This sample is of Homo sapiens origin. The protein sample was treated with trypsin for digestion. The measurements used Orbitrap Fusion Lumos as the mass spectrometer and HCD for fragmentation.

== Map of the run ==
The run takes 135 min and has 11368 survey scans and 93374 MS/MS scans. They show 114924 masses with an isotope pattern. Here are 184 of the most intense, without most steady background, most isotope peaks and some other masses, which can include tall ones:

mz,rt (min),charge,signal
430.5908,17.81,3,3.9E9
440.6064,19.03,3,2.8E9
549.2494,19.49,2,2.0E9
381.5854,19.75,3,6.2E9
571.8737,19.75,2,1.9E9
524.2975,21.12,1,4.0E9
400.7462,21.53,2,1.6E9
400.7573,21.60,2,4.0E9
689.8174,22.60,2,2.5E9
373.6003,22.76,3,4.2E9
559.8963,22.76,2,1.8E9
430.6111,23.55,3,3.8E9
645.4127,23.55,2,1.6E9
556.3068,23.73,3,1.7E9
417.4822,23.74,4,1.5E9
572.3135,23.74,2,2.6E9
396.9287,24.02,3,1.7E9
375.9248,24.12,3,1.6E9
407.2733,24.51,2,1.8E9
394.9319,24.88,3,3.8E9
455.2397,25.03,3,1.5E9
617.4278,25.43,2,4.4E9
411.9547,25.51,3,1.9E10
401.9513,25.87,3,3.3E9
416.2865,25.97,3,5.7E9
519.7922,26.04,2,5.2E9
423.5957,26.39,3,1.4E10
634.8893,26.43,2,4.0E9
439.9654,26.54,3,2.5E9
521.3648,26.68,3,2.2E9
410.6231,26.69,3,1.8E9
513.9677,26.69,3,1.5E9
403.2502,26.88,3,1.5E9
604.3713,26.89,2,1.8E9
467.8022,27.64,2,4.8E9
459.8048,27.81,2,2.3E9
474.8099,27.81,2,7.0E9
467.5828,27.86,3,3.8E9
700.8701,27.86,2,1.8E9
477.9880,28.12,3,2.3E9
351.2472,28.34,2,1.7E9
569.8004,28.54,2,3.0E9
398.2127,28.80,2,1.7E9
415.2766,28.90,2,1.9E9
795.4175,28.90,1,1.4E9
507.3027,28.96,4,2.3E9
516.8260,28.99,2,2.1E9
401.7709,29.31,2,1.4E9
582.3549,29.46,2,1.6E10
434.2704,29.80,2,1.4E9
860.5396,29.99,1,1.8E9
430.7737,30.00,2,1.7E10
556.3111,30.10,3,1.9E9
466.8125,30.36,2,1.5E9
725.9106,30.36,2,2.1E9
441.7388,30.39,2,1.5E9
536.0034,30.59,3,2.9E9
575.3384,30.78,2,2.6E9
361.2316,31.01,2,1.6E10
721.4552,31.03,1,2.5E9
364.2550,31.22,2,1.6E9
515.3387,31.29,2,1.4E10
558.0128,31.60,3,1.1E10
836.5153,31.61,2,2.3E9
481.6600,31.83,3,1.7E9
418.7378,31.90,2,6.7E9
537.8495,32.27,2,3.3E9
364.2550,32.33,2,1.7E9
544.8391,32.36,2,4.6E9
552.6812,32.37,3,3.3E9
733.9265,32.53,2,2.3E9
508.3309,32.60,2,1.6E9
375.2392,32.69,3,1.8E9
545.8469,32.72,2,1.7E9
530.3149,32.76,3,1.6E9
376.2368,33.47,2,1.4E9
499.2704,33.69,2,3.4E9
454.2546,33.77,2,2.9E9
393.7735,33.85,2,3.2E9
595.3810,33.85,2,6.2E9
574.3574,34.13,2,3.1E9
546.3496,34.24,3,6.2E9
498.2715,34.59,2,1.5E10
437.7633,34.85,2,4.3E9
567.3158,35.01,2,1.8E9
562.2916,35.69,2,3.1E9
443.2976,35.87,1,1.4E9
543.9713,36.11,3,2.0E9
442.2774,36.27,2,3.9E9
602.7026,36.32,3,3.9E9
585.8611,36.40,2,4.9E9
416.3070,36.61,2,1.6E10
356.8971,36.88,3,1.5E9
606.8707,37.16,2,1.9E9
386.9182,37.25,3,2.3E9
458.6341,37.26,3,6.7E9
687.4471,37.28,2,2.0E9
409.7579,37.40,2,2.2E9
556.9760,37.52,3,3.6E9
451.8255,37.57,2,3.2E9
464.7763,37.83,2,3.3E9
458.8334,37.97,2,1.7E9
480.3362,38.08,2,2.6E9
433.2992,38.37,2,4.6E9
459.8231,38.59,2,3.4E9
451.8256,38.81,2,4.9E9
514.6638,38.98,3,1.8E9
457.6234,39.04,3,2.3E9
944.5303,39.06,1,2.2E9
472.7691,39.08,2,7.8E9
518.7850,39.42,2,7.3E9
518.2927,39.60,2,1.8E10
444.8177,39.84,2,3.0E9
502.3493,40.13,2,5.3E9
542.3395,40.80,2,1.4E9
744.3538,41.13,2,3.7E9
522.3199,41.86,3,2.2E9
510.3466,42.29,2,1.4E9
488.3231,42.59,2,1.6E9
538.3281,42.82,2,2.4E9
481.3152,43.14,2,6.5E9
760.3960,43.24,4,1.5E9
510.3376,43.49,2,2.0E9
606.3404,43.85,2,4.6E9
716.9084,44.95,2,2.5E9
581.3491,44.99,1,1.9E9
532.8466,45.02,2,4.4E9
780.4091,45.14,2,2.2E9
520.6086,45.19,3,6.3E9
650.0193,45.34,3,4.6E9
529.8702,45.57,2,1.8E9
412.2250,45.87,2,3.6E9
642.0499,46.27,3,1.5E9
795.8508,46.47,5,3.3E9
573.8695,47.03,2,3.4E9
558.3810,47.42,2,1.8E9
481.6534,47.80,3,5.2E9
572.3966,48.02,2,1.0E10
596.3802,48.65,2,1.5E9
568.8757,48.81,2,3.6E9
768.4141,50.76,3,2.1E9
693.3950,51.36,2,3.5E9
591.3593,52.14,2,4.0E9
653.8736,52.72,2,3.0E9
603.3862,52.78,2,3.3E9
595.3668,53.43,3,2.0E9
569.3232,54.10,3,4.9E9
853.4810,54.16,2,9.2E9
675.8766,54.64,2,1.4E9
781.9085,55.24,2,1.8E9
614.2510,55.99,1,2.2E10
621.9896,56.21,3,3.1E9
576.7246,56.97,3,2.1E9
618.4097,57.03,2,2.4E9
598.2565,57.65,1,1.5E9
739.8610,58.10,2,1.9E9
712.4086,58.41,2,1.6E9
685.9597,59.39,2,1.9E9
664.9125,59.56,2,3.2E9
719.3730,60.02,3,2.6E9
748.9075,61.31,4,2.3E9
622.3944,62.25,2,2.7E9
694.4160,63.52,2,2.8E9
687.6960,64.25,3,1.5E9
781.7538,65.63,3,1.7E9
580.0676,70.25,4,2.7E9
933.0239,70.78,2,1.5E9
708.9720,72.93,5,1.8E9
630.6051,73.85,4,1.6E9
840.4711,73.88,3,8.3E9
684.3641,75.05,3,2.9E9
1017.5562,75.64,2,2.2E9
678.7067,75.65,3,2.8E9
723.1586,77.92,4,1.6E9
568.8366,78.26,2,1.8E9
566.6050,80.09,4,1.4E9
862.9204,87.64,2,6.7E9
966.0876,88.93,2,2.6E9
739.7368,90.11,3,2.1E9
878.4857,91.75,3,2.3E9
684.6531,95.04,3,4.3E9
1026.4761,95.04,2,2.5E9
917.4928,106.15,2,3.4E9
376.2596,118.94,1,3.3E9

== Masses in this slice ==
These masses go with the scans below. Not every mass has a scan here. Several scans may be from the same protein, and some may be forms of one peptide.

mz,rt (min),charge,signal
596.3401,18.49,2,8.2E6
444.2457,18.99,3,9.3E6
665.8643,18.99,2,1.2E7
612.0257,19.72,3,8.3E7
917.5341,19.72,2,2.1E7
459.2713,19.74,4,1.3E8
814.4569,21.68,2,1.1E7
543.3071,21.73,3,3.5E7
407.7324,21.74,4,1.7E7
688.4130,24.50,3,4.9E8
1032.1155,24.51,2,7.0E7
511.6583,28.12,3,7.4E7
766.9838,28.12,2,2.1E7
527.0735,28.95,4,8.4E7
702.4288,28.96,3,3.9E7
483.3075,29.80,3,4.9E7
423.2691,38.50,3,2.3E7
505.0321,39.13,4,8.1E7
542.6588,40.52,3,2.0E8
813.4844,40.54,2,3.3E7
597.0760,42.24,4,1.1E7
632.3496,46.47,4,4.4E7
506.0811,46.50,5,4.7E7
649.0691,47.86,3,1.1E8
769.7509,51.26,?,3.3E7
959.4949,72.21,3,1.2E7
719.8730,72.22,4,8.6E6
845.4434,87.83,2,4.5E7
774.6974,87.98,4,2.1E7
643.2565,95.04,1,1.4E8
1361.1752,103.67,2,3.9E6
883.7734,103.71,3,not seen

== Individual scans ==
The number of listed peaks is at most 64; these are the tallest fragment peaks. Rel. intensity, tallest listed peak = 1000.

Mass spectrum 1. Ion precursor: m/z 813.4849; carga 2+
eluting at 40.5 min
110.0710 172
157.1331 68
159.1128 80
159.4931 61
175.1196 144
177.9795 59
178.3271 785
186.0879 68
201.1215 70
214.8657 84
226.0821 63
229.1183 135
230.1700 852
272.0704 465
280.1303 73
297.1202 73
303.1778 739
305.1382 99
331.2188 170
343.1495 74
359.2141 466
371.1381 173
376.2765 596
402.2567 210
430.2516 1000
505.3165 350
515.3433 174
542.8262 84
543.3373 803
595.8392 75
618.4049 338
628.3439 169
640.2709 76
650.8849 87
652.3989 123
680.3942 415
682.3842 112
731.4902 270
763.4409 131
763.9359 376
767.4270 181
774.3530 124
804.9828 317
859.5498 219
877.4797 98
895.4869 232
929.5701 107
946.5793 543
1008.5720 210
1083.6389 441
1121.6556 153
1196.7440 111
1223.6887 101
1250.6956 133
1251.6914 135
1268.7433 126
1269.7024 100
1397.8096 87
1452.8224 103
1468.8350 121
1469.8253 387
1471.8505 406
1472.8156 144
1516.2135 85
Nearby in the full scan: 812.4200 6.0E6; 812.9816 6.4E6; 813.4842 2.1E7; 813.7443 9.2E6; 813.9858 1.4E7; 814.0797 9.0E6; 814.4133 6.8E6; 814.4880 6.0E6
Annotated peaks: imm(H) (110.0710); whole tag (230.1700); a1 (331.2188); b1 (359.2141); y1 (376.2765); a2 (402.2567); b2 (430.2516); y2 (505.3165); a3 (515.3433); b3 (543.3373); y3 (618.4049); a4 (652.3989); b4 (680.3942); y4 (731.4902); b5 (767.4270); y5 (859.5498); b6-H2O (877.4797); b6 (895.4869); y6 (946.5793); b7 (1008.5720); y7 (1083.6389); b8 (1121.6556); b9 (1250.6956); b9 isotope (1251.6914)
ID: [TMT6plex]-EAIHSQLLEK[TMT6plex] [99%]
Protein: Prefoldin subunit 1 (PFDN1, O60925)

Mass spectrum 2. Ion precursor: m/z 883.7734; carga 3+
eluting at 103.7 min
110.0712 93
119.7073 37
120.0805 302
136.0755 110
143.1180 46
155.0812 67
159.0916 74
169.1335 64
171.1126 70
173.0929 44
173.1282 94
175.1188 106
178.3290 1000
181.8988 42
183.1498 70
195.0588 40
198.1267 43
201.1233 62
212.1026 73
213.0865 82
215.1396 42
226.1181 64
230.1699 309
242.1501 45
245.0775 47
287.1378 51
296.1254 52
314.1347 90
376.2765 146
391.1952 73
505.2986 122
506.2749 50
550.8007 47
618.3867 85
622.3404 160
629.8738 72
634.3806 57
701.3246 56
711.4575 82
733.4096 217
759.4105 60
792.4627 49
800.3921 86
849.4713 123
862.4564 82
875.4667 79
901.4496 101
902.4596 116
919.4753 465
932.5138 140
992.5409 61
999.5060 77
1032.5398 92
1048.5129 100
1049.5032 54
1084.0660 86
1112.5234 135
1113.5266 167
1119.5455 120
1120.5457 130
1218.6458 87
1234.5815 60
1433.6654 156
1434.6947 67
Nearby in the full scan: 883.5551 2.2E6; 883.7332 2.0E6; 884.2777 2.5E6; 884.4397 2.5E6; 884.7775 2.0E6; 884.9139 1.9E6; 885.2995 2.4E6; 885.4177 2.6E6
Annotated peaks: imm(F) (120.0805); imm(Y) (136.0755); y1 (175.1188); whole tag (230.1699); internal-GIA (242.1501); y2-NH3 (287.1378); internal-PTD-H2O (296.1254); internal-PTD (314.1347); y3 (391.1952); b3 (505.2986); b4 (618.3867); y5 (701.3246); b5 (733.4096); y6 (800.3921); b6 (862.4564); y7 (901.4496); y7 isotope (902.4596); b7 (919.4753); b8 (1032.5398); y8 (1048.5129); y9 (1119.5455); y9 isotope (1120.5457); y10 (1234.5815)
ID: [TMT6plex]-GFALDEGIANPTDAFTVFYSER [99%]
Protein: Aminoacylase-1 (ACY1, Q03154)

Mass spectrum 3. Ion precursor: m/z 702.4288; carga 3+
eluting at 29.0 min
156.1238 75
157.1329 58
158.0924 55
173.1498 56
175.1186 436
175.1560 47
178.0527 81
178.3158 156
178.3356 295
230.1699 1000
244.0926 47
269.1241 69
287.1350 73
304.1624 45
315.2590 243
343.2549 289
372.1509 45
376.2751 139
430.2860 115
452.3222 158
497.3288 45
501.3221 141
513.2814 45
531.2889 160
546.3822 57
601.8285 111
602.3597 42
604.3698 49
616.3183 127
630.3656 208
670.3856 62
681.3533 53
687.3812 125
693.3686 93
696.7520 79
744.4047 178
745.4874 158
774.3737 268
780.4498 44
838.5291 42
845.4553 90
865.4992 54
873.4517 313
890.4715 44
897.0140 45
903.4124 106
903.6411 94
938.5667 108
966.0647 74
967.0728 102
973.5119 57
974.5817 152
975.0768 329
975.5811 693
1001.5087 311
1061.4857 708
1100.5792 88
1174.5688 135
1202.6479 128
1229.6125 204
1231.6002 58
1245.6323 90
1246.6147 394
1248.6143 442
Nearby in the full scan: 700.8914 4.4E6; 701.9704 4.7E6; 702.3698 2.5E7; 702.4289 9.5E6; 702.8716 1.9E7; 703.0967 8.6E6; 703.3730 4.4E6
Annotated peaks: whole tag (230.1699); y1 (376.2751); y4^2 (452.3222); y5-NH3^2 (501.3221); y3 (546.3822); b7^2 (601.8285); y10^3 (602.3597); b4 (616.3183); precursor-NH3^3 (696.7520); y7^2 (745.4874); b8^2 (780.4498); y9^2 (838.5291); b10^2 (865.4992); y4 (903.6411); b7 (1202.6479)
ID: [TMT6plex]-AEADK[TMT6plex]NDK[TMT6plex]AVK[TMT6plex] [90%]
Protein: Heat shock protein HSP 90-beta (HSP90AB1, P08238) (or a close relative)
Probable co-eluting peptide: [TMT6plex]-ISAEGGEQVER (2+, m/z 702.37): y1 (175.1186); y2 (304.1624); b2 (430.2860); y4 (531.2889); b4 (630.3656); y7 (774.3737); b7 (873.4517); y8 (903.4124); b8 (1001.5087); y10 (1061.4857); b9 (1100.5792)

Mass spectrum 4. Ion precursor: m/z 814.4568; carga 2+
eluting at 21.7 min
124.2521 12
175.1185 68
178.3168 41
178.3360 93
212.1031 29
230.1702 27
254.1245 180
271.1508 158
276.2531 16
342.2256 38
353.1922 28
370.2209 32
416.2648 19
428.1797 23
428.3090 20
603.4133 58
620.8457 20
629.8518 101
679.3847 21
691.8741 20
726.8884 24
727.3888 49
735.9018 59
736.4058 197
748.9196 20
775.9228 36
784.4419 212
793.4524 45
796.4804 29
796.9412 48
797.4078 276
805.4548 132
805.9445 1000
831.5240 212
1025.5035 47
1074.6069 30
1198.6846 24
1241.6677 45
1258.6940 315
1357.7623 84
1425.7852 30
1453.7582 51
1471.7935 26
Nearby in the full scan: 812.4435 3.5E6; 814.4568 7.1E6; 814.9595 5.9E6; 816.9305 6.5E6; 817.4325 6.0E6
Annotated peaks: y1 (175.1185); whole tag (230.1702); b2-NH3 (254.1245); b2 (271.1508); a3 (342.2256); b3-NH3 (353.1922); b3 (370.2209); internal-PSAGD (428.1797); y3 (603.4133); y10-H2O^2 (620.8457); y10^2 (629.8518); y11^2 (679.3847); b11^2 (691.8741); y12-NH3^2 (748.9196); precursor-H2O^2 (805.4548); precursor-NH3^2 (805.9445); y5 (831.5240); b10 (1025.5035); y8 (1074.6069); y10-NH3 (1241.6677); y10 (1258.6940); y11 (1357.7623)
ID: NRVPSAGDVEK[TMT6plex]AR [99%]
Protein: Mitochondrial import receptor subunit TOM34 (TOMM34, Q15785)

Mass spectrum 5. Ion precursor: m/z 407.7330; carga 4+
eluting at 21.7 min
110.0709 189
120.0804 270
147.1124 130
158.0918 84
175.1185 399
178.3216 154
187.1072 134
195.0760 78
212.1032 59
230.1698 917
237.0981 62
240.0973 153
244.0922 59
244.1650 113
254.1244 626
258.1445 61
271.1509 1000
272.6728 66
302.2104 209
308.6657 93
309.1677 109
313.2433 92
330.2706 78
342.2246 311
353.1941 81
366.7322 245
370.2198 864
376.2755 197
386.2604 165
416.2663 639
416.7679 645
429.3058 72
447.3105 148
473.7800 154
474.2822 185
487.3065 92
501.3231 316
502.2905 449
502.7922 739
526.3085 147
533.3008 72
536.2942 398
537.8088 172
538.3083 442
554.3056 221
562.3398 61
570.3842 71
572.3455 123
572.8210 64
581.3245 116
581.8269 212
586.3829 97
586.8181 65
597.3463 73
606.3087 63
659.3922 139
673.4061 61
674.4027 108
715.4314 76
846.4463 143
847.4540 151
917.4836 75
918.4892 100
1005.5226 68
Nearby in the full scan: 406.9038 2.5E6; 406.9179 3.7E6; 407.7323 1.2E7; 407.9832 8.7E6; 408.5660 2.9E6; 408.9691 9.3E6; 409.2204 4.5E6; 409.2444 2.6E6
Same neutral mass as scan 4, in a different charge state and at about the same time. Shared peaks include scan 4's b2, b3 and y1.
Annotated peaks: y1-NH3 (158.0918); y1 (175.1185); whole tag (230.1698); internal-AGD (244.0922); b2-NH3 (254.1244); b2 (271.1509); y3^2 (302.2104); a3 (342.2246); b3-NH3 (353.1941); y4^2 (366.7322); b3 (370.2198); y5^2 (416.2663); y5^2 isotope (416.7679); internal-K[TMT6plex]A (429.3058); y6^2 (473.7800); y6^2 isotope (474.2822); internal-EK[TMT6plex] (487.3065); y7^2 (502.2905); a5 (526.3085); b5-H2O (536.2942); y8^2 (537.8088); b5 (554.3056); y9^2 (581.3245); y3-NH3 (586.3829); y4-NH3 (715.4314)
ID: NRVPSAGDVEK[TMT6plex]AR [99%]
Protein: Mitochondrial import receptor subunit TOM34 (TOMM34, Q15785)

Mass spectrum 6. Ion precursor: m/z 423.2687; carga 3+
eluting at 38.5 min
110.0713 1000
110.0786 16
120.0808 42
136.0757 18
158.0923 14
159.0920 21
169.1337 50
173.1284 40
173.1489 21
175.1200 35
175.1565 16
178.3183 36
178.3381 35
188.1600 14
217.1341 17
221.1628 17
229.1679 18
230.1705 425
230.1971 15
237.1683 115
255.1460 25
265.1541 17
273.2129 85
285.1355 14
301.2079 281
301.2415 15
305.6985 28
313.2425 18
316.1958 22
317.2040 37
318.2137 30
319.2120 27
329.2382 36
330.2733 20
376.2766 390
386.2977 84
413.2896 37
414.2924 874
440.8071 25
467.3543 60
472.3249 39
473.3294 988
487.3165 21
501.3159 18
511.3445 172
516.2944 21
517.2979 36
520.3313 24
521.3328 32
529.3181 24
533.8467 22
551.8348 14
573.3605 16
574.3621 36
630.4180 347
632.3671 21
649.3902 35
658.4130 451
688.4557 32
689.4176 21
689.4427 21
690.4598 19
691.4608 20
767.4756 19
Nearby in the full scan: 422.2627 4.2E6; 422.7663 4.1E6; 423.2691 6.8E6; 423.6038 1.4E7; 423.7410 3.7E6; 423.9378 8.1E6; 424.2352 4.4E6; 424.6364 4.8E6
Annotated peaks: imm(H) (110.0713); imm(F) (120.0808); whole tag (230.1705); y2^2 (237.1683); a1 (273.2129); internal-FH (285.1355); b1 (301.2079); y3^2 (305.6985); y1 (376.2766); a2 (386.2977); b2 (414.2924); y2 (473.3294); b3 (511.3445); a4 (630.4180); b4 (658.4130)
ID: [TMT6plex]-ALPFHPK[TMT6plex] [95%]
Protein: Semaphorin-3C (SEMA3C, Q99985)

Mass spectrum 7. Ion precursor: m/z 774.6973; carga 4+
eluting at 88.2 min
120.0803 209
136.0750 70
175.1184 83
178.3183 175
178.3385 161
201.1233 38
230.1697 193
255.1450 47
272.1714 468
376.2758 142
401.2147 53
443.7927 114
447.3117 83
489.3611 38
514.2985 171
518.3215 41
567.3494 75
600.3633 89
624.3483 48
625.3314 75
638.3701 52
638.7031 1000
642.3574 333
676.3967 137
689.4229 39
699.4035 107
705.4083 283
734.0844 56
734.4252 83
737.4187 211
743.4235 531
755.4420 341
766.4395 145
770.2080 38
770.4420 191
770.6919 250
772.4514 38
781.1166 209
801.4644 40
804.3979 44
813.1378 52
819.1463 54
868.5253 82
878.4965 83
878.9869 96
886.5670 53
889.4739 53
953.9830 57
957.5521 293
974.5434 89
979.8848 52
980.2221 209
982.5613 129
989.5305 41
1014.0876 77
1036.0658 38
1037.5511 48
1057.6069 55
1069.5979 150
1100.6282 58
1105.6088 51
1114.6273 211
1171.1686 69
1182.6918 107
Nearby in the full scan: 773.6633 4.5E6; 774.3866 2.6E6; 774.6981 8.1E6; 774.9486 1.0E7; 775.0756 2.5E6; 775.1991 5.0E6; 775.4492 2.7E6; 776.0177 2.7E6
Annotated peaks: imm(F) (120.0803); imm(Y) (136.0750); y1 (175.1184); internal-IS (201.1233); whole tag (230.1697); y2-NH3 (255.1450); y2 (272.1714); y3 (401.2147); b4^2 (443.7927); y4 (514.2985); b10^3 (600.3633); y5-H2O (624.3483); y5-NH3 (625.3314); b11^3 (638.7031); y5 (642.3574); b12^3 (676.3967); b13^3 (705.4083); b14^3 (743.4235); y6 (755.4420); precursor-NH3^4 (770.4420); precursor-NH3^4 isotope (770.6919); b15^3 (781.1166); y7 (868.5253); b4 (886.5670); b11^2 (957.5521); y8 (982.5613); b12^2 (1014.0876); b13^2 (1057.6069); y9 (1069.5979); y17^2 (1105.6088); b14^2 (1114.6273); b15^2 (1171.1686); y10 (1182.6918)
ID: [TMT6plex]-ALK[TMT6plex]DYK[TMT6plex]SSFADISNLLQIEPR [99%]
Protein: Mitochondrial import receptor subunit TOM34 (TOMM34, Q15785)

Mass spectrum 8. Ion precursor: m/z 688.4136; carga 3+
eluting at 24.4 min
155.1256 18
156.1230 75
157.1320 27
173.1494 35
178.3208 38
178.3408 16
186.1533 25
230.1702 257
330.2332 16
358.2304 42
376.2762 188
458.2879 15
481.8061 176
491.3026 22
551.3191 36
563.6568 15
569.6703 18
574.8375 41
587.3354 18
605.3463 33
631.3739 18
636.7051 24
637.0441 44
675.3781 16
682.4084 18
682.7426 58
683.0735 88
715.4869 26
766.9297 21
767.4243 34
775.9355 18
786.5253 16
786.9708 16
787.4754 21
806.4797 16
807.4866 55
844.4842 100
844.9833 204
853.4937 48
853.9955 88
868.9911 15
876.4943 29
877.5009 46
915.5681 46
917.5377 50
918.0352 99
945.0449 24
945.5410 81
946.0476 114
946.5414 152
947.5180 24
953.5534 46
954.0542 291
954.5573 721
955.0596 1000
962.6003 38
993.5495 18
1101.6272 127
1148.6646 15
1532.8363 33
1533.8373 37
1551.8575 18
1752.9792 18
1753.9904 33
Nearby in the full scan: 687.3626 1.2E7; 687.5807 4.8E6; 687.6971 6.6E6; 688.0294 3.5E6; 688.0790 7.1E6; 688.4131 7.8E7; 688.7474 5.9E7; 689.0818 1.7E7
Annotated peaks: whole tag (230.1702); a1 (330.2332); b1 (358.2304); y1 (376.2762); b4^2 (458.2879); y4^2 (481.8061); y2 (491.3026); b6^2 (551.3191); y6^2 (574.8375); y3-H2O (587.3354); y3 (605.3463); precursor-H2O^3 (682.4084); precursor-NH3^3 (682.7426); precursor-NH3^3 isotope (683.0735); b2 (715.4869); b3 (786.5253); b8^2 (786.9708); b8^2 isotope (787.4754); b9^2 (844.4842); b4 (915.5681); y4 (962.6003); b6 (1101.6272); y6 (1148.6646)
ID: [TMT6plex]-QK[TMT6plex]AEADK[TMT6plex]NDK[TMT6plex] [99%]
Protein: Heat shock protein HSP 90-beta (HSP90AB1, P08238) (or a close relative)

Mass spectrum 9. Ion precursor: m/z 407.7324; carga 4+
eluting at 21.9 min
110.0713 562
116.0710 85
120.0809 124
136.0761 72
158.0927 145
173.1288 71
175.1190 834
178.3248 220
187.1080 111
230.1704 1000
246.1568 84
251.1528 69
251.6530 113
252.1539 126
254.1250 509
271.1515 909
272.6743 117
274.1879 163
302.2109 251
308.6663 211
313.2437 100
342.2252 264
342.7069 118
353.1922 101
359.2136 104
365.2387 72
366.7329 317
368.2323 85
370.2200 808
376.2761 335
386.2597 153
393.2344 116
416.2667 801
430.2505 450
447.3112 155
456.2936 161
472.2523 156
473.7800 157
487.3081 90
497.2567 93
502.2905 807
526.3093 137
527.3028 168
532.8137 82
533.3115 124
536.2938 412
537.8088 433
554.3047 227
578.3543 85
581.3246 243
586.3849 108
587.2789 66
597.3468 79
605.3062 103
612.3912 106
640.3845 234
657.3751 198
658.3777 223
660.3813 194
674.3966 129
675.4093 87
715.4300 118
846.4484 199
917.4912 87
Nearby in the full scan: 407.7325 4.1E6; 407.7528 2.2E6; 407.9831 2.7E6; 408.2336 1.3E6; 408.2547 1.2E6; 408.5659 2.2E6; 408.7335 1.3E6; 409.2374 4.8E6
The same neutral mass as scan 4, in a different charge state and at about the same time. Recurring here: scan 4's b2, b3 and y1.
Annotated peaks: y1-NH3 (158.0927); y1 (175.1190); whole tag (230.1704); y2 (246.1568); b2-NH3 (254.1250); b2 (271.1515); y3^2 (302.2109); a3 (342.2252); b3-NH3 (353.1922); y4^2 (366.7329); b3 (370.2200); y5^2 (416.2667); y6^2 (473.7800); internal-EK[TMT6plex] (487.3081); y7^2 (502.2905); a5 (526.3093); b5-H2O (536.2938); y8^2 (537.8088); b5 (554.3047); y9^2 (581.3246); y3-NH3 (586.3849); y4-NH3 (715.4300)
ID: NRVPSAGDVEK[TMT6plex]AR [99%]
Protein: Mitochondrial import receptor subunit TOM34 (TOMM34, Q15785)

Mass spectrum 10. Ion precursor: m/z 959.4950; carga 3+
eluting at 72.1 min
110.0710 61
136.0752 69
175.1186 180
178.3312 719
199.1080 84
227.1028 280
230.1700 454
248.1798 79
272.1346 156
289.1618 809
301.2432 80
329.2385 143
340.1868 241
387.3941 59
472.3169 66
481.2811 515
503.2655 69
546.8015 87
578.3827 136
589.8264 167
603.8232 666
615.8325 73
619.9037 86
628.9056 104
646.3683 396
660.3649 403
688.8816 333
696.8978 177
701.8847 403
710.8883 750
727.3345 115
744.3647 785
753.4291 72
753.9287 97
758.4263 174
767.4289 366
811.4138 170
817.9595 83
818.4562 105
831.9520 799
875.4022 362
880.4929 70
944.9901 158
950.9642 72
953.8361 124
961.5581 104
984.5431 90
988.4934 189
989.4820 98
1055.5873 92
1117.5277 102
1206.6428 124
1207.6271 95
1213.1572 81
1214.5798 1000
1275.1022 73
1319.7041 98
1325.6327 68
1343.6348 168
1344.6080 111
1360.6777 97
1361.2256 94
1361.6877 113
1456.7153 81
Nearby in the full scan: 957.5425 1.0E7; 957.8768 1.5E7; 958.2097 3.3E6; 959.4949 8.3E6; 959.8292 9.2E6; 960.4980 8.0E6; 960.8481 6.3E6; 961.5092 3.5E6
Annotated peaks: y1 (175.1186); internal-EP-CO (199.1080); internal-EP (227.1028); whole tag (230.1700); y2-NH3 (272.1346); y2 (289.1618); a1 (301.2432); b1 (329.2385); internal-LEP (340.1868); b4^2 (481.2811); b5^2 (546.8015); b6^2 (603.8232); b7^2 (660.3649); b8-H2O^2 (701.8847); b8^2 (710.8883); y7-NH3 (727.3345); y7 (744.3647); b9-H2O^2 (758.4263); b9^2 (767.4289); b10^2 (831.9520); y8 (875.4022); b11^2 (880.4929); b12^2 (944.9901); precursor-NH3^3 (953.8361); b4 (961.5581); y9 (988.4934); y10 (1117.5277); b6 (1206.6428); y11 (1214.5798); b7 (1319.7041); y12-H2O (1325.6327); y12 (1343.6348); y13 (1456.7153)
ID: [TMT6plex]-VC[Carbamidomethyl]K[TMT6plex]DMNLTLEPEIMPAATDNR [99%]
Protein: Aminoacylase-1 (ACY1, Q03154)

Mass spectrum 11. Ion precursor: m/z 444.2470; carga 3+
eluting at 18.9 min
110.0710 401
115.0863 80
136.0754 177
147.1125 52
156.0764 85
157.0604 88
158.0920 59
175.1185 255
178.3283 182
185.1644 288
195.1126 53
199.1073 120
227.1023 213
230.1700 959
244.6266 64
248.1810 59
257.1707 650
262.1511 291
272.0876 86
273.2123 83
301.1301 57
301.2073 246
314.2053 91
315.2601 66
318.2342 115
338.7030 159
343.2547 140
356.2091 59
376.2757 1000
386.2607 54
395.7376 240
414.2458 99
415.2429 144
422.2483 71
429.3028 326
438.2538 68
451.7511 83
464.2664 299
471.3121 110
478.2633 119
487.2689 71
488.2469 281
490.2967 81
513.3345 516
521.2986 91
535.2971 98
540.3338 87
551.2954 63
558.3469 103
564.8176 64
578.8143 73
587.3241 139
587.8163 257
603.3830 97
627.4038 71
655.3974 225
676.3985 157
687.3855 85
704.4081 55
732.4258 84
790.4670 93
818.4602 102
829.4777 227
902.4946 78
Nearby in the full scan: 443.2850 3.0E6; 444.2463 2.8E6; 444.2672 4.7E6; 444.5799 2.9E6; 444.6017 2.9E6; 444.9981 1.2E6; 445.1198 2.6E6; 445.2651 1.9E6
Annotated peaks: y1-NH3 (158.0920); y1 (175.1185); whole tag (230.1700); y4^2 (244.6266); y2 (262.1511); a1 (315.2601); b1 (343.2547); b5^2 (422.2483); b2 (471.3121); y4 (488.2469); b7^2 (535.2971); b3-H2O (540.3338); b3 (558.3469); b8^2 (578.8143); b4 (687.3855)
ID: [TMT6plex]-IQSERPESR [99%]
Protein: Inositol-pentakisphosphate 2-kinase (IPPK, Q9H8X2)

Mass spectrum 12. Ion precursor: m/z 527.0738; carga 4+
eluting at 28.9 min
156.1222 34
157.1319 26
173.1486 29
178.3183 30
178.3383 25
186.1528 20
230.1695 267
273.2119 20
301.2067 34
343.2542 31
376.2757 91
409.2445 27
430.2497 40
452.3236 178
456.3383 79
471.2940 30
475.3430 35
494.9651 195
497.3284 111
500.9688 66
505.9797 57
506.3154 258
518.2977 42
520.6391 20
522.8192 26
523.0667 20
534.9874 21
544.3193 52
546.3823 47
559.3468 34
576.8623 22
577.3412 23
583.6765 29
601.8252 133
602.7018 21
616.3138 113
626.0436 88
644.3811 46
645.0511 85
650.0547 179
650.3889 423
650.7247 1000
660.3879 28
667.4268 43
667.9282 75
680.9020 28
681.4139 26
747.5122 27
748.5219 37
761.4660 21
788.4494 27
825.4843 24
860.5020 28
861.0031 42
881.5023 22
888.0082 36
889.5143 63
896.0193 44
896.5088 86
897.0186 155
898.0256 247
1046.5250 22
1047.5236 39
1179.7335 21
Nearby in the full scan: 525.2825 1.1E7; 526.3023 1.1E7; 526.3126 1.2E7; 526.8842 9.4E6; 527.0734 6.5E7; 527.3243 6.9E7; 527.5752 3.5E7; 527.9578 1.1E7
The same neutral mass as scan 3, at another charge and at about the same time. Recurring here: scan 3's b4, b7^2, y1, y3 and y4^2.
Annotated peaks: whole tag (230.1695); a1 (273.2119); b1 (301.2067); y1 (376.2757); b2 (430.2497); y4^2 (452.3236); y2 (475.3430); y7^3 (497.3284); b8^3 (520.6391); precursor-NH3^4 (522.8192); precursor-NH3^4 isotope (523.0667); y3 (546.3823); y9^3 (559.3468); b10^3 (577.3412); b7^2 (601.8252); b4 (616.3138)
ID: [TMT6plex]-AEADK[TMT6plex]NDK[TMT6plex]AVK[TMT6plex] [99%]
Protein: Heat shock protein HSP 90-beta (HSP90AB1, P08238) (or a close relative)

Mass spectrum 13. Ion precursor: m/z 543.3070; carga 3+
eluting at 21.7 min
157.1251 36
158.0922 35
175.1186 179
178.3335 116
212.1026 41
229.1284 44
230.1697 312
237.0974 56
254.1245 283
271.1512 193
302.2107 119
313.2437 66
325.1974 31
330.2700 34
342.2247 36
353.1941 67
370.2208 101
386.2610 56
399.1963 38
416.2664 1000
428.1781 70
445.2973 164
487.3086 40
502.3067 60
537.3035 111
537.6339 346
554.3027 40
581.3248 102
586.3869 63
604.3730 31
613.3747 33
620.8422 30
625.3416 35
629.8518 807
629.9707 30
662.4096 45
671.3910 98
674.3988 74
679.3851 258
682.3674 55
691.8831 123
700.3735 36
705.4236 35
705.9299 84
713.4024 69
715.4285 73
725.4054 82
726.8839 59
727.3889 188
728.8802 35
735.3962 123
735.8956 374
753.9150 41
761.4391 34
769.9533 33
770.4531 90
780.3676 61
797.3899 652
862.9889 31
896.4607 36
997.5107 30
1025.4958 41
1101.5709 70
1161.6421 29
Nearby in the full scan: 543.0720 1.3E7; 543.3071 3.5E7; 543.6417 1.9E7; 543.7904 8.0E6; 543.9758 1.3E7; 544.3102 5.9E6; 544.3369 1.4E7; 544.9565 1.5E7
The same neutral mass as scan 4, at another charge and at about the same time. The peaks in common include scan 4's b2, b3, b10, b11^2, y1, y10^2 and y11^2.
Annotated peaks: y1-NH3 (158.0922); y1 (175.1186); y2-NH3 (229.1284); whole tag (230.1697); b2-NH3 (254.1245); b2 (271.1512); y3^2 (302.2107); a3 (342.2247); b3-NH3 (353.1941); b3 (370.2208); b8^2 (399.1963); y5^2 (416.2664); internal-PSAGD (428.1781); internal-EK[TMT6plex] (487.3086); precursor-H2O^3 (537.3035); precursor-NH3^3 (537.6339); b5 (554.3027); y9^2 (581.3248); y3-NH3 (586.3869); y10-H2O^2 (620.8422); b6 (625.3416); y10^2 (629.8518); y11^2 (679.3851); b7 (682.3674); b11^2 (691.8831); y4-NH3 (715.4285); b8-NH3 (780.3676); b8 (797.3899); b9 (896.4607); a10 (997.5107); b10 (1025.4958); y9 (1161.6421)
ID: NRVPSAGDVEK[TMT6plex]AR [99%]
Protein: Mitochondrial import receptor subunit TOM34 (TOMM34, Q15785)

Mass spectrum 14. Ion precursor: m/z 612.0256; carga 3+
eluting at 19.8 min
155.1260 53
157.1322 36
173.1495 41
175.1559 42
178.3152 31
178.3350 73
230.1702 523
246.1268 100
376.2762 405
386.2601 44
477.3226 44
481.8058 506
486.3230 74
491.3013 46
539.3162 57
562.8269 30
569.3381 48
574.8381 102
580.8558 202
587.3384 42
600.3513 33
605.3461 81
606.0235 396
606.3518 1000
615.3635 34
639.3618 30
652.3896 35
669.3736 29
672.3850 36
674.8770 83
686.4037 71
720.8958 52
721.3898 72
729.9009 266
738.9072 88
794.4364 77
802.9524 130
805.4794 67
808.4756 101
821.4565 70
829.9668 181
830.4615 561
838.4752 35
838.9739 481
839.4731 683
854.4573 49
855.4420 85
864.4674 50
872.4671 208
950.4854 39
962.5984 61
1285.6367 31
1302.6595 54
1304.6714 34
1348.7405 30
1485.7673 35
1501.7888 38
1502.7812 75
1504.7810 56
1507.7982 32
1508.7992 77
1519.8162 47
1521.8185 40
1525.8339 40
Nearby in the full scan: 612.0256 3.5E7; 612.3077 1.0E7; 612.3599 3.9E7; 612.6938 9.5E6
Relative to scan 8, the neutral mass is about 229.16 Da lighter. The peaks in common include scan 8's y1, y2, y3, y4, y4^2 and y6^2. Moved by the same mass, divided by the ion's charge: that scan's b2 to 486.3230, b4 to 686.4037, b6 to 872.4671, b8^2 to 672.3850, b9^2 to 729.9009.
Annotated peaks: whole tag (230.1702); y1 (376.2762); y4^2 (481.8058); b2 (486.3230); y2 (491.3013); y5^2 (539.3162); y9^3 (569.3381); y6^2 (574.8381); y3-H2O (587.3384); y3 (605.3461); precursor-H2O^3 (606.0235); precursor-NH3^3 (606.3518); b7^2 (615.3635); y7^2 (639.3618); b4-NH3 (669.3736); b8^2 (672.3850); y8^2 (674.8770); b4 (686.4037); b9-H2O^2 (720.8958); b9-NH3^2 (721.3898); b9^2 (729.9009); b6-H2O (854.4573); b6-NH3 (855.4420); b6 (872.4671); y4 (962.5984); y8 (1348.7405)
ID: QK[TMT6plex]AEADK[TMT6plex]NDK[TMT6plex] [99%]
Protein: Heat shock protein HSP 90-beta (HSP90AB1, P08238) (or a close relative)

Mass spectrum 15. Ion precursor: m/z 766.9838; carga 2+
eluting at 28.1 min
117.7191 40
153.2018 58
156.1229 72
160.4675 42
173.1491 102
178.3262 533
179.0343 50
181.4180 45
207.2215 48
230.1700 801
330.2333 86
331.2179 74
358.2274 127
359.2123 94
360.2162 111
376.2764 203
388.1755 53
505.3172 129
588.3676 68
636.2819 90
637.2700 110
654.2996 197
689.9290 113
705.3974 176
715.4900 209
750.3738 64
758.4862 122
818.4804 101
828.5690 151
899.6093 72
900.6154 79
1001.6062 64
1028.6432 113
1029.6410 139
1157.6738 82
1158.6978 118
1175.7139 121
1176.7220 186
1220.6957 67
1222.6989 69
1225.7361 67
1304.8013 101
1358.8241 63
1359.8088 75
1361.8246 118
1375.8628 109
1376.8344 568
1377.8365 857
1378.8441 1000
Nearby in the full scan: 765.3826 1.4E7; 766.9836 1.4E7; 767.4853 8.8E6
Annotated peaks: whole tag (230.1700); a1 (330.2333); b1 (358.2274); y1 (376.2764); y2 (505.3172); y6^2 (588.3676); y4 (705.3974); b2 (715.4900); precursor-NH3^2 (758.4862); y5 (818.4804); b3 (828.5690); b4 (899.6093); b4 isotope (900.6154); b5 (1028.6432); b5 isotope (1029.6410); b6 (1157.6738); y6-NH3 (1158.6978)
ID: [TMT6plex]-QK[TMT6plex]IAEEK[TMT6plex] [99%]
Protein: Prefoldin subunit 1 (PFDN1, O60925)

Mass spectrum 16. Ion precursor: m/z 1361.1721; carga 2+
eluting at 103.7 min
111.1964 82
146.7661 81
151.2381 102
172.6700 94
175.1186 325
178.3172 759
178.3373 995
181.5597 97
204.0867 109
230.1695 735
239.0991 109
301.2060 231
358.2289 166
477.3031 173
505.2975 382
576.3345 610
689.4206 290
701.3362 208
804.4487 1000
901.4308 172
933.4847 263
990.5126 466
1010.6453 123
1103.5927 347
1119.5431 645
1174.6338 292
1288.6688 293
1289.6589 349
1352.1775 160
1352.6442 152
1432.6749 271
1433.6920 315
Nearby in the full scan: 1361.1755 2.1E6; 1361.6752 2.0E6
Annotated peaks: y1 (175.1186); whole tag (230.1695); b1 (301.2060); b2 (358.2289); a3 (477.3031); b3 (505.2975); b4 (576.3345); b5 (689.4206); y5 (701.3362); b6 (804.4487); y7 (901.4308); b7 (933.4847); b8 (990.5126); b9 (1103.5927); y9 (1119.5431); b10 (1174.6338); b11 (1288.6688); precursor-NH3^2 (1352.1775); y12 (1432.6749)
ID: [TMT6plex]-AGFALDEGIANPTDAFTVFYSER isolated at M+1 [98%]
Protein: Aminoacylase-1 (ACY1, Q03154)

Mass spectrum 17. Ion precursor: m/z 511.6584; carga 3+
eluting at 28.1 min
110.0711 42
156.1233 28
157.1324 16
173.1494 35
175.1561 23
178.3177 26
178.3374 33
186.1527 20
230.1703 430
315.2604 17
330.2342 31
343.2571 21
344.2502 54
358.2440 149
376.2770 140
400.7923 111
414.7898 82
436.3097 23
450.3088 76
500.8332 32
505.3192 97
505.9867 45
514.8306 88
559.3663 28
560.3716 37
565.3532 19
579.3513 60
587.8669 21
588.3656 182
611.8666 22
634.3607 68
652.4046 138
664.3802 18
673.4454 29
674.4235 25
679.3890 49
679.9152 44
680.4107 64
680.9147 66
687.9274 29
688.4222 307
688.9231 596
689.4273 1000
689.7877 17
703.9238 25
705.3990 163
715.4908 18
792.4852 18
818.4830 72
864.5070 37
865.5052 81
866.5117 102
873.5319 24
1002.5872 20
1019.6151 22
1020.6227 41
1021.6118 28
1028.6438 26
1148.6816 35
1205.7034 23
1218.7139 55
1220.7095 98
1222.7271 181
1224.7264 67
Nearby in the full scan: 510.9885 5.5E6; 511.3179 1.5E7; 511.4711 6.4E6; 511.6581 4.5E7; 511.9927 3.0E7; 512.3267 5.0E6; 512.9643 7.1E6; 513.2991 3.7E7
Same neutral mass as scan 15, in a different charge state and at about the same time. The peaks in common include scan 15's b2, b5, y1, y2, y4 and y5.
Annotated peaks: whole tag (230.1703); a1 (330.2342); b2^2 (358.2440); y1 (376.2770); b3^2 (414.7898); b4^2 (450.3088); y2 (505.3192); precursor-NH3^3 (505.9867); b5^2 (514.8306); b6^2 (579.3513); y3 (634.3607); y4 (705.3990); b2 (715.4908); y5 (818.4830); b5 (1028.6438)
ID: [TMT6plex]-QK[TMT6plex]IAEEK[TMT6plex] [99%]
Protein: Prefoldin subunit 1 (PFDN1, O60925)

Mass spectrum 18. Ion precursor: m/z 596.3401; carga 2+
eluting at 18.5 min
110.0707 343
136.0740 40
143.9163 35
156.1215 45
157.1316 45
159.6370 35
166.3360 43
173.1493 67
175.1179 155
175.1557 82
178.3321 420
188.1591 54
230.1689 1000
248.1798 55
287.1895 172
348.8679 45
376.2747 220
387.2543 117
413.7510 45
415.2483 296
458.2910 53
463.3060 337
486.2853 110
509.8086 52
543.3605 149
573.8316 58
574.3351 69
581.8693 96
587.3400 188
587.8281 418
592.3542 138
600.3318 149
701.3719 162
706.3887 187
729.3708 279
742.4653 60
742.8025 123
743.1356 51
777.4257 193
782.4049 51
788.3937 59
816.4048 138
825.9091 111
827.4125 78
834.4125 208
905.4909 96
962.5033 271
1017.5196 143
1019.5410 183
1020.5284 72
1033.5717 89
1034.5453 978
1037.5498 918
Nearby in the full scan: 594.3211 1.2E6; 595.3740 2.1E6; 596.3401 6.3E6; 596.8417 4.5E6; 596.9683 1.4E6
Annotated peaks: whole tag (230.1689); b1 (287.1895); y1 (376.2747); a2 (387.2543); b2 (415.2483); a3 (458.2910); y2 (463.3060); b3 (486.2853); y3-H2O (574.3351); precursor-H2O^2 (587.3400); precursor-NH3^2 (587.8281); y3 (592.3542); b4 (600.3318); a5 (701.3719); y4 (706.3887); b5 (729.3708); y5 (777.4257); b6 (816.4048); y6 (905.4909)
ID: [TMT6plex]-GQANESK[TMT6plex] [99%]
Protein: Integrator complex subunit 1 (INTS1, Q8N201)

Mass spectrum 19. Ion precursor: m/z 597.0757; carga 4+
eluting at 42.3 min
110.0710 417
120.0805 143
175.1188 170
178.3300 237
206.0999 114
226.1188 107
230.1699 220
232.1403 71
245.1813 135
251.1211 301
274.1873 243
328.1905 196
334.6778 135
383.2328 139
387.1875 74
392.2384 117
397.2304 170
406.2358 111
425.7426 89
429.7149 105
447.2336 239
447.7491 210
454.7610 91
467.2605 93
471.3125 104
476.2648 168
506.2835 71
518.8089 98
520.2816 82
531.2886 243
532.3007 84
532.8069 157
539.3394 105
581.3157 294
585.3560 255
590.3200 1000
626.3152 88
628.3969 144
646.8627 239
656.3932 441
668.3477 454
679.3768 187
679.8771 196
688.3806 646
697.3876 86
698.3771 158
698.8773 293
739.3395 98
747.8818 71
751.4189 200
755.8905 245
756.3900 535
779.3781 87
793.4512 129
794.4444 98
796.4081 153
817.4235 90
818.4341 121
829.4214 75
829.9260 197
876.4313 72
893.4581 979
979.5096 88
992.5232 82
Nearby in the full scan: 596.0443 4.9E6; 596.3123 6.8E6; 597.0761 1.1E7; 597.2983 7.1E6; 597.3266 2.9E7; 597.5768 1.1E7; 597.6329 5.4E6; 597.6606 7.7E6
Annotated peaks: imm(H) (110.0710); y1 (175.1188); internal-PQ (226.1188); whole tag (230.1699); y2 (274.1873); y5^2 (334.6778); internal-TGLD (387.1875); b5^2 (397.2304); y7^2 (447.2336); b6^2 (447.7491); b7-H2O^2 (467.2605); b2 (471.3125); b7^2 (476.2648); y4 (531.2886); b8^2 (532.8069); b9-H2O^2 (581.3157); b3 (585.3560); b9^2 (590.3200); a4 (628.3969); b10^2 (646.8627); b4 (656.3932); y5 (668.3477); b11-H2O^2 (688.3806); b11^2 (697.3876); y6-NH3 (779.3781); b5 (793.4512); y6 (796.4081); y7-NH3 (876.4313); y7 (893.4581); y8 (992.5232)
ID: [TMT6plex]-LQNAHTGLDLTVPQHQEVR [99%]
Protein: HCLS1-binding protein 3 (HS1BP3, Q53T59)

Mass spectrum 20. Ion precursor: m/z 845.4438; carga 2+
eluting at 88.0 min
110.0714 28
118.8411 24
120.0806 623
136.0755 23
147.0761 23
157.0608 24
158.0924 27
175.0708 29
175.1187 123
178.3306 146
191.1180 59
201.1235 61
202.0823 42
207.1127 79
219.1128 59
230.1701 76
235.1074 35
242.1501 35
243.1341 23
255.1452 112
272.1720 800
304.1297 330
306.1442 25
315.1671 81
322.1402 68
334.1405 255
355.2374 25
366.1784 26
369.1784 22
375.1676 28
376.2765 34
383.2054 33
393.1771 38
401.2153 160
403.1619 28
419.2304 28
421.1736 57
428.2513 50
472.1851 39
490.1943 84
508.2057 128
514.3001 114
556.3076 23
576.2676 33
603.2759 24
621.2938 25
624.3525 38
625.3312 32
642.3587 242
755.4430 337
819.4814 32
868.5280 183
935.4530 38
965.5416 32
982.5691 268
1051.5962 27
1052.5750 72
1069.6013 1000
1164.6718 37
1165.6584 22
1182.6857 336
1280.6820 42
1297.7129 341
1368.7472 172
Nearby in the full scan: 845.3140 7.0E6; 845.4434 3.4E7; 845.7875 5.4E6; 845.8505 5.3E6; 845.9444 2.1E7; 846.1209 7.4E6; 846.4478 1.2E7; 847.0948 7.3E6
Against scan 7, this peptide measures about 1405.89 Da lighter. The peaks in common include that scan's y3, y4, y5, y6, y7, y8, y9 and y10.
Annotated peaks: imm(F) (120.0806); a2 (147.0761); b2-H2O (157.0608); y1-NH3 (158.0924); b2 (175.0708); y1 (175.1187); internal-FA-CO (191.1180); internal-IS (201.1235); internal-SN (202.0823); internal-SF-CO (207.1127); internal-FA (219.1128); internal-SF (235.1074); internal-LQ (242.1501); internal-IE (243.1341); y2-NH3 (255.1452); y2 (272.1720); b3-H2O (304.1297); internal-SFA (306.1442); internal-ISN (315.1671); b3 (322.1402); internal-FAD (334.1405); internal-LLQ (355.2374); b4-H2O (375.1676); y3-H2O (383.2054); b4 (393.1771); y3 (401.2153); internal-SFAD (421.1736); internal-ISNL (428.2513); b5-H2O (490.1943); b5 (508.2057); y4 (514.3001); b6-H2O (603.2759); b6 (621.2938); y5-H2O (624.3525); y5-NH3 (625.3312); y5 (642.3587); y6 (755.4430); y7 (868.5280); b9 (935.4530); y8-NH3 (965.5416); y8 (982.5691); y9-H2O (1051.5962); y9-NH3 (1052.5750); y9 (1069.6013); y10-H2O (1164.6718); y10-NH3 (1165.6584); y10 (1182.6857); y11-NH3 (1280.6820); y11 (1297.7129); y12 (1368.7472)
ID: SSFADISNLLQIEPR [99%]
Protein: Mitochondrial import receptor subunit TOM34 (TOMM34, Q15785)

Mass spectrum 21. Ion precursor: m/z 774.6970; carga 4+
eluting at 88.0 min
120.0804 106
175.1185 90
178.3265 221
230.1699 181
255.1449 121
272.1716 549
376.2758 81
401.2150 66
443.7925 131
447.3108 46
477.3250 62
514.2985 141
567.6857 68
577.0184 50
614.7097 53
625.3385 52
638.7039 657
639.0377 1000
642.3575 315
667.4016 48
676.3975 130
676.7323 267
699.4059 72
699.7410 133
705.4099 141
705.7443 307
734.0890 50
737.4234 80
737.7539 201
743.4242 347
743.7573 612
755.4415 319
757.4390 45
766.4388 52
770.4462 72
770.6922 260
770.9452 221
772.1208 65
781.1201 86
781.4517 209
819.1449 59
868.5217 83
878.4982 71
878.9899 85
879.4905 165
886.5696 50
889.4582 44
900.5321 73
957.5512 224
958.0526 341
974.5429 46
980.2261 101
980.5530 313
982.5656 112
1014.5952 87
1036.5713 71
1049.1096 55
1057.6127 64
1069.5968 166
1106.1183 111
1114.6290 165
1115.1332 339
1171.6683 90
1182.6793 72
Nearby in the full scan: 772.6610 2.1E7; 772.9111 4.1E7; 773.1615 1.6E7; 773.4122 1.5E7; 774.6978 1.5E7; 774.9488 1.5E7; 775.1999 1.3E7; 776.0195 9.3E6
The same precursor as scan 7 and at about the same time. Recurring here: scan 7's y3, y4, y5, y6, y7, y8, y9 and y10.
Annotated peaks: imm(F) (120.0804); y1 (175.1185); whole tag (230.1699); y2-NH3 (255.1449); y2 (272.1716); y3 (401.2150); b4^2 (443.7925); y4 (514.2985); y5-NH3 (625.3385); b11^3 (638.7039); b11^3 isotope (639.0377); y5 (642.3575); b12^3 (676.3975); b12^3 isotope (676.7323); b13^3 (705.4099); b13^3 isotope (705.7443); y6-H2O (737.4234); b14^3 (743.4242); b14^3 isotope (743.7573); y6 (755.4415); precursor-NH3^4 (770.4462); b15^3 (781.1201); b15^3 isotope (781.4517); y7 (868.5217); b4 (886.5696); b11^2 (957.5512); b11^2 isotope (958.0526); y8 (982.5656); b13-NH3^2 (1049.1096); b13^2 (1057.6127); y9 (1069.5968); b14-NH3^2 (1106.1183); b14^2 (1114.6290); b14^2 isotope (1115.1332); y10 (1182.6793)
ID: [TMT6plex]-ALK[TMT6plex]DYK[TMT6plex]SSFADISNLLQIEPR [99%]
Protein: Mitochondrial import receptor subunit TOM34 (TOMM34, Q15785)

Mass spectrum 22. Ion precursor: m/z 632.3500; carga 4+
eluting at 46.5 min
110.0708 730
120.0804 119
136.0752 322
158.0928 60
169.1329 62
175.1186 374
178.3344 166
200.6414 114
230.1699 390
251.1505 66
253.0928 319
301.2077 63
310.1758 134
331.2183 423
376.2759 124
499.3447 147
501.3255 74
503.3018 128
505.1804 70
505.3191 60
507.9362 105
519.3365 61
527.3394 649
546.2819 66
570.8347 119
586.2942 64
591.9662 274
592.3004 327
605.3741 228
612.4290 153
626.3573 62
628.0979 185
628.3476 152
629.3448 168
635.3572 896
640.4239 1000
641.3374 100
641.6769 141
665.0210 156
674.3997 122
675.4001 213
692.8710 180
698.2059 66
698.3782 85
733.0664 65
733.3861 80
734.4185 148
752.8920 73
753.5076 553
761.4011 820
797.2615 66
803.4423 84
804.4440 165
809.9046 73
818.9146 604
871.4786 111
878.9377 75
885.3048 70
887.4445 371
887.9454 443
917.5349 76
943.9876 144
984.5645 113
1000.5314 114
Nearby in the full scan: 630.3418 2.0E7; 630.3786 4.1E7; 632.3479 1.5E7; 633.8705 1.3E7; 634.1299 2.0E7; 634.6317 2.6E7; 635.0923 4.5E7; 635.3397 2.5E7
Annotated peaks: imm(H) (110.0708); imm(F) (120.0804); y1-NH3 (158.0928); y1 (175.1186); whole tag (230.1699); internal-LH (251.1505); internal-HD (253.0928); b1 (331.2183); a3 (499.3447); b7^2 (503.3018); internal-HDHD (505.1804); y12^3 (507.9362); b3 (527.3394); y13^3 (546.2819); y9^2 (570.8347); y14^3 (591.9662); y14^3 isotope (592.3004); y5 (605.3741); a4 (612.4290); y10-H2O^2 (626.3573); precursor-NH3^4 (628.0979); precursor-NH3^4 isotope (628.3476); b9^2 (629.3448); y10^2 (635.3572); b4 (640.4239); b14^3 (641.3374); b14^3 isotope (641.6769); b15^3 (665.0210); y11^2 (692.8710); y6 (734.4185); y12-NH3^2 (752.8920); b5 (753.5076); y12^2 (761.4011); y13-H2O^2 (809.9046); y13^2 (818.9146); y7 (871.4786); y14-NH3^2 (878.9377); y14^2 (887.4445); y14^2 isotope (887.9454); y15^2 (943.9876); y8 (984.5645); y16^2 (1000.5314)
ID: [TMT6plex]-TPVLLHDHDERLHEAVFLR [99%]
Protein: Aminoacylase-1 (ACY1, Q03154)

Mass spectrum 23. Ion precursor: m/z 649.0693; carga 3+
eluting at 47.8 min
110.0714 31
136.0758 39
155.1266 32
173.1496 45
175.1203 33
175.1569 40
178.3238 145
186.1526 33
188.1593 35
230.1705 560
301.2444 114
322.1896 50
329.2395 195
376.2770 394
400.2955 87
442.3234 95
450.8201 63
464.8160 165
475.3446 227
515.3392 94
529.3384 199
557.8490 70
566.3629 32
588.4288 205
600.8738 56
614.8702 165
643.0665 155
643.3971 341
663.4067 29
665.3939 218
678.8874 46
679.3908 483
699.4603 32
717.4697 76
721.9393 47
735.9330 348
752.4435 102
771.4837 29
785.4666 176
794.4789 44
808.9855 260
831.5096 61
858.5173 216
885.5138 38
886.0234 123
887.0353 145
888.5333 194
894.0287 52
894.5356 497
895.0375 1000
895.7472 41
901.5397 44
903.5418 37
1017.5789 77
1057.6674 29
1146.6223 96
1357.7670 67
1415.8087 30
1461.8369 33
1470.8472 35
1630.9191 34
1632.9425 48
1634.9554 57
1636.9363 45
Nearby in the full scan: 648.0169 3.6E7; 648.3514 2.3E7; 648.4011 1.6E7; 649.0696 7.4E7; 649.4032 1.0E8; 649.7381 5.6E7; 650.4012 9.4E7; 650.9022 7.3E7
Annotated peaks: whole tag (230.1705); a1 (301.2444); b1 (329.2395); y1 (376.2770); b3^2 (400.2955); b2 (442.3234); b4^2 (464.8160); y2 (475.3446); b5^2 (529.3384); b6^2 (557.8490); y3 (588.4288); b7^2 (614.8702); precursor-H2O^3 (643.0665); precursor-NH3^3 (643.3971); b8^2 (679.3908); y4-H2O (699.4603); y4 (717.4697); b9^2 (735.9330); y9^2 (752.4435); b10^2 (785.4666); y10^2 (808.9855); y5 (831.5096); y6 (888.5333); y7 (1017.5789); b5 (1057.6674); y8 (1146.6223); b8 (1357.7670); b9 (1470.8472)
ID: [TMT6plex]-VLK[TMT6plex]EEGNELVK[TMT6plex] [99%]
Protein: Mitochondrial import receptor subunit TOM34 (TOMM34, Q15785)

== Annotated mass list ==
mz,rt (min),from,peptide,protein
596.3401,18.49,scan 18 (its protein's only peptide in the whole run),[TMT6plex]-GQANESK[TMT6plex],INTS1 (rests on one peptide)
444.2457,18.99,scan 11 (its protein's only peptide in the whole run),[TMT6plex]-IQSERPESR,IPPK (rests on one peptide)
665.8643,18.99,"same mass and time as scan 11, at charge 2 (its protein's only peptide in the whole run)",[TMT6plex]-IQSERPESR,IPPK (rests on one peptide)
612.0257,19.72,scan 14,QK[TMT6plex]AEADK[TMT6plex]NDK[TMT6plex],HSP90AB1 (or a close relative)
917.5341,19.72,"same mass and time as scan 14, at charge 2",QK[TMT6plex]AEADK[TMT6plex]NDK[TMT6plex],HSP90AB1 (or a close relative)
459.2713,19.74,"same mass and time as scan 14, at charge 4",QK[TMT6plex]AEADK[TMT6plex]NDK[TMT6plex],HSP90AB1 (or a close relative)
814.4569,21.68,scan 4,NRVPSAGDVEK[TMT6plex]AR,TOMM34
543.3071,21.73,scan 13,NRVPSAGDVEK[TMT6plex]AR,TOMM34
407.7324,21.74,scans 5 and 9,NRVPSAGDVEK[TMT6plex]AR,TOMM34
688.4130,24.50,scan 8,[TMT6plex]-QK[TMT6plex]AEADK[TMT6plex]NDK[TMT6plex],HSP90AB1 (or a close relative)
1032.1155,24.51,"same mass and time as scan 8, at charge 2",[TMT6plex]-QK[TMT6plex]AEADK[TMT6plex]NDK[TMT6plex],HSP90AB1 (or a close relative)
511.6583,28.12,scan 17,[TMT6plex]-QK[TMT6plex]IAEEK[TMT6plex],PFDN1
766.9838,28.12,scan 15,[TMT6plex]-QK[TMT6plex]IAEEK[TMT6plex],PFDN1
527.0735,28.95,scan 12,[TMT6plex]-AEADK[TMT6plex]NDK[TMT6plex]AVK[TMT6plex],HSP90AB1 (or a close relative)
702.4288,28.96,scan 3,[TMT6plex]-AEADK[TMT6plex]NDK[TMT6plex]AVK[TMT6plex],HSP90AB1 (or a close relative)
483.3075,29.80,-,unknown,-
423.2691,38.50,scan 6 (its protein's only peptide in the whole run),[TMT6plex]-ALPFHPK[TMT6plex],SEMA3C (rests on one peptide)
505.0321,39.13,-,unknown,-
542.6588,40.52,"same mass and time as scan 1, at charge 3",[TMT6plex]-EAIHSQLLEK[TMT6plex],PFDN1
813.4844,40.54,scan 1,[TMT6plex]-EAIHSQLLEK[TMT6plex],PFDN1
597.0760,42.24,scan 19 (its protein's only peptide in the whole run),[TMT6plex]-LQNAHTGLDLTVPQHQEVR,HS1BP3 (rests on one peptide)
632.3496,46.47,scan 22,[TMT6plex]-TPVLLHDHDERLHEAVFLR,ACY1
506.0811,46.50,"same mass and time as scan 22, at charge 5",[TMT6plex]-TPVLLHDHDERLHEAVFLR,ACY1
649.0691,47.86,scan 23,[TMT6plex]-VLK[TMT6plex]EEGNELVK[TMT6plex],TOMM34
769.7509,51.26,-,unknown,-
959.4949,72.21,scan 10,[TMT6plex]-VC[Carbamidomethyl]K[TMT6plex]DMNLTLEPEIMPAATDNR,ACY1
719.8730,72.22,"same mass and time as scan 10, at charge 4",[TMT6plex]-VC[Carbamidomethyl]K[TMT6plex]DMNLTLEPEIMPAATDNR,ACY1
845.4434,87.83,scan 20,SSFADISNLLQIEPR,TOMM34
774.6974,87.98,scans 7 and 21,[TMT6plex]-ALK[TMT6plex]DYK[TMT6plex]SSFADISNLLQIEPR,TOMM34
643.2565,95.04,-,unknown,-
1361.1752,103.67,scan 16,[TMT6plex]-AGFALDEGIANPTDAFTVFYSER isolated at M+1,ACY1
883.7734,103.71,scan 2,[TMT6plex]-GFALDEGIANPTDAFTVFYSER,ACY1

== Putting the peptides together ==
- Scans 1, 15 and 17: 2 peptides of Prefoldin subunit 1 (PFDN1, O60925). These scans cover residues 74-90 of its 122 residues.
- Scans 2, 10, 16 and 22: 4 peptides of Aminoacylase-1 (ACY1, Q03154). These scans cover residues 169-191, 330-350 and 368-386 of its 408 residues.
- Scans 3, 8, 12 and 14: 2 peptides of Heat shock protein HSP 90-beta (HSP90AB1, P08238). These scans cover residues 640-652 of its 724 residues. Each could also come from a close relative.
- Scans 4, 5, 7, 9, 13, 20, 21 and 23: 4 peptides of Mitochondrial import receptor subunit TOM34 (TOMM34, Q15785). These scans cover residues 182-205 and 273-293 of its 309 residues.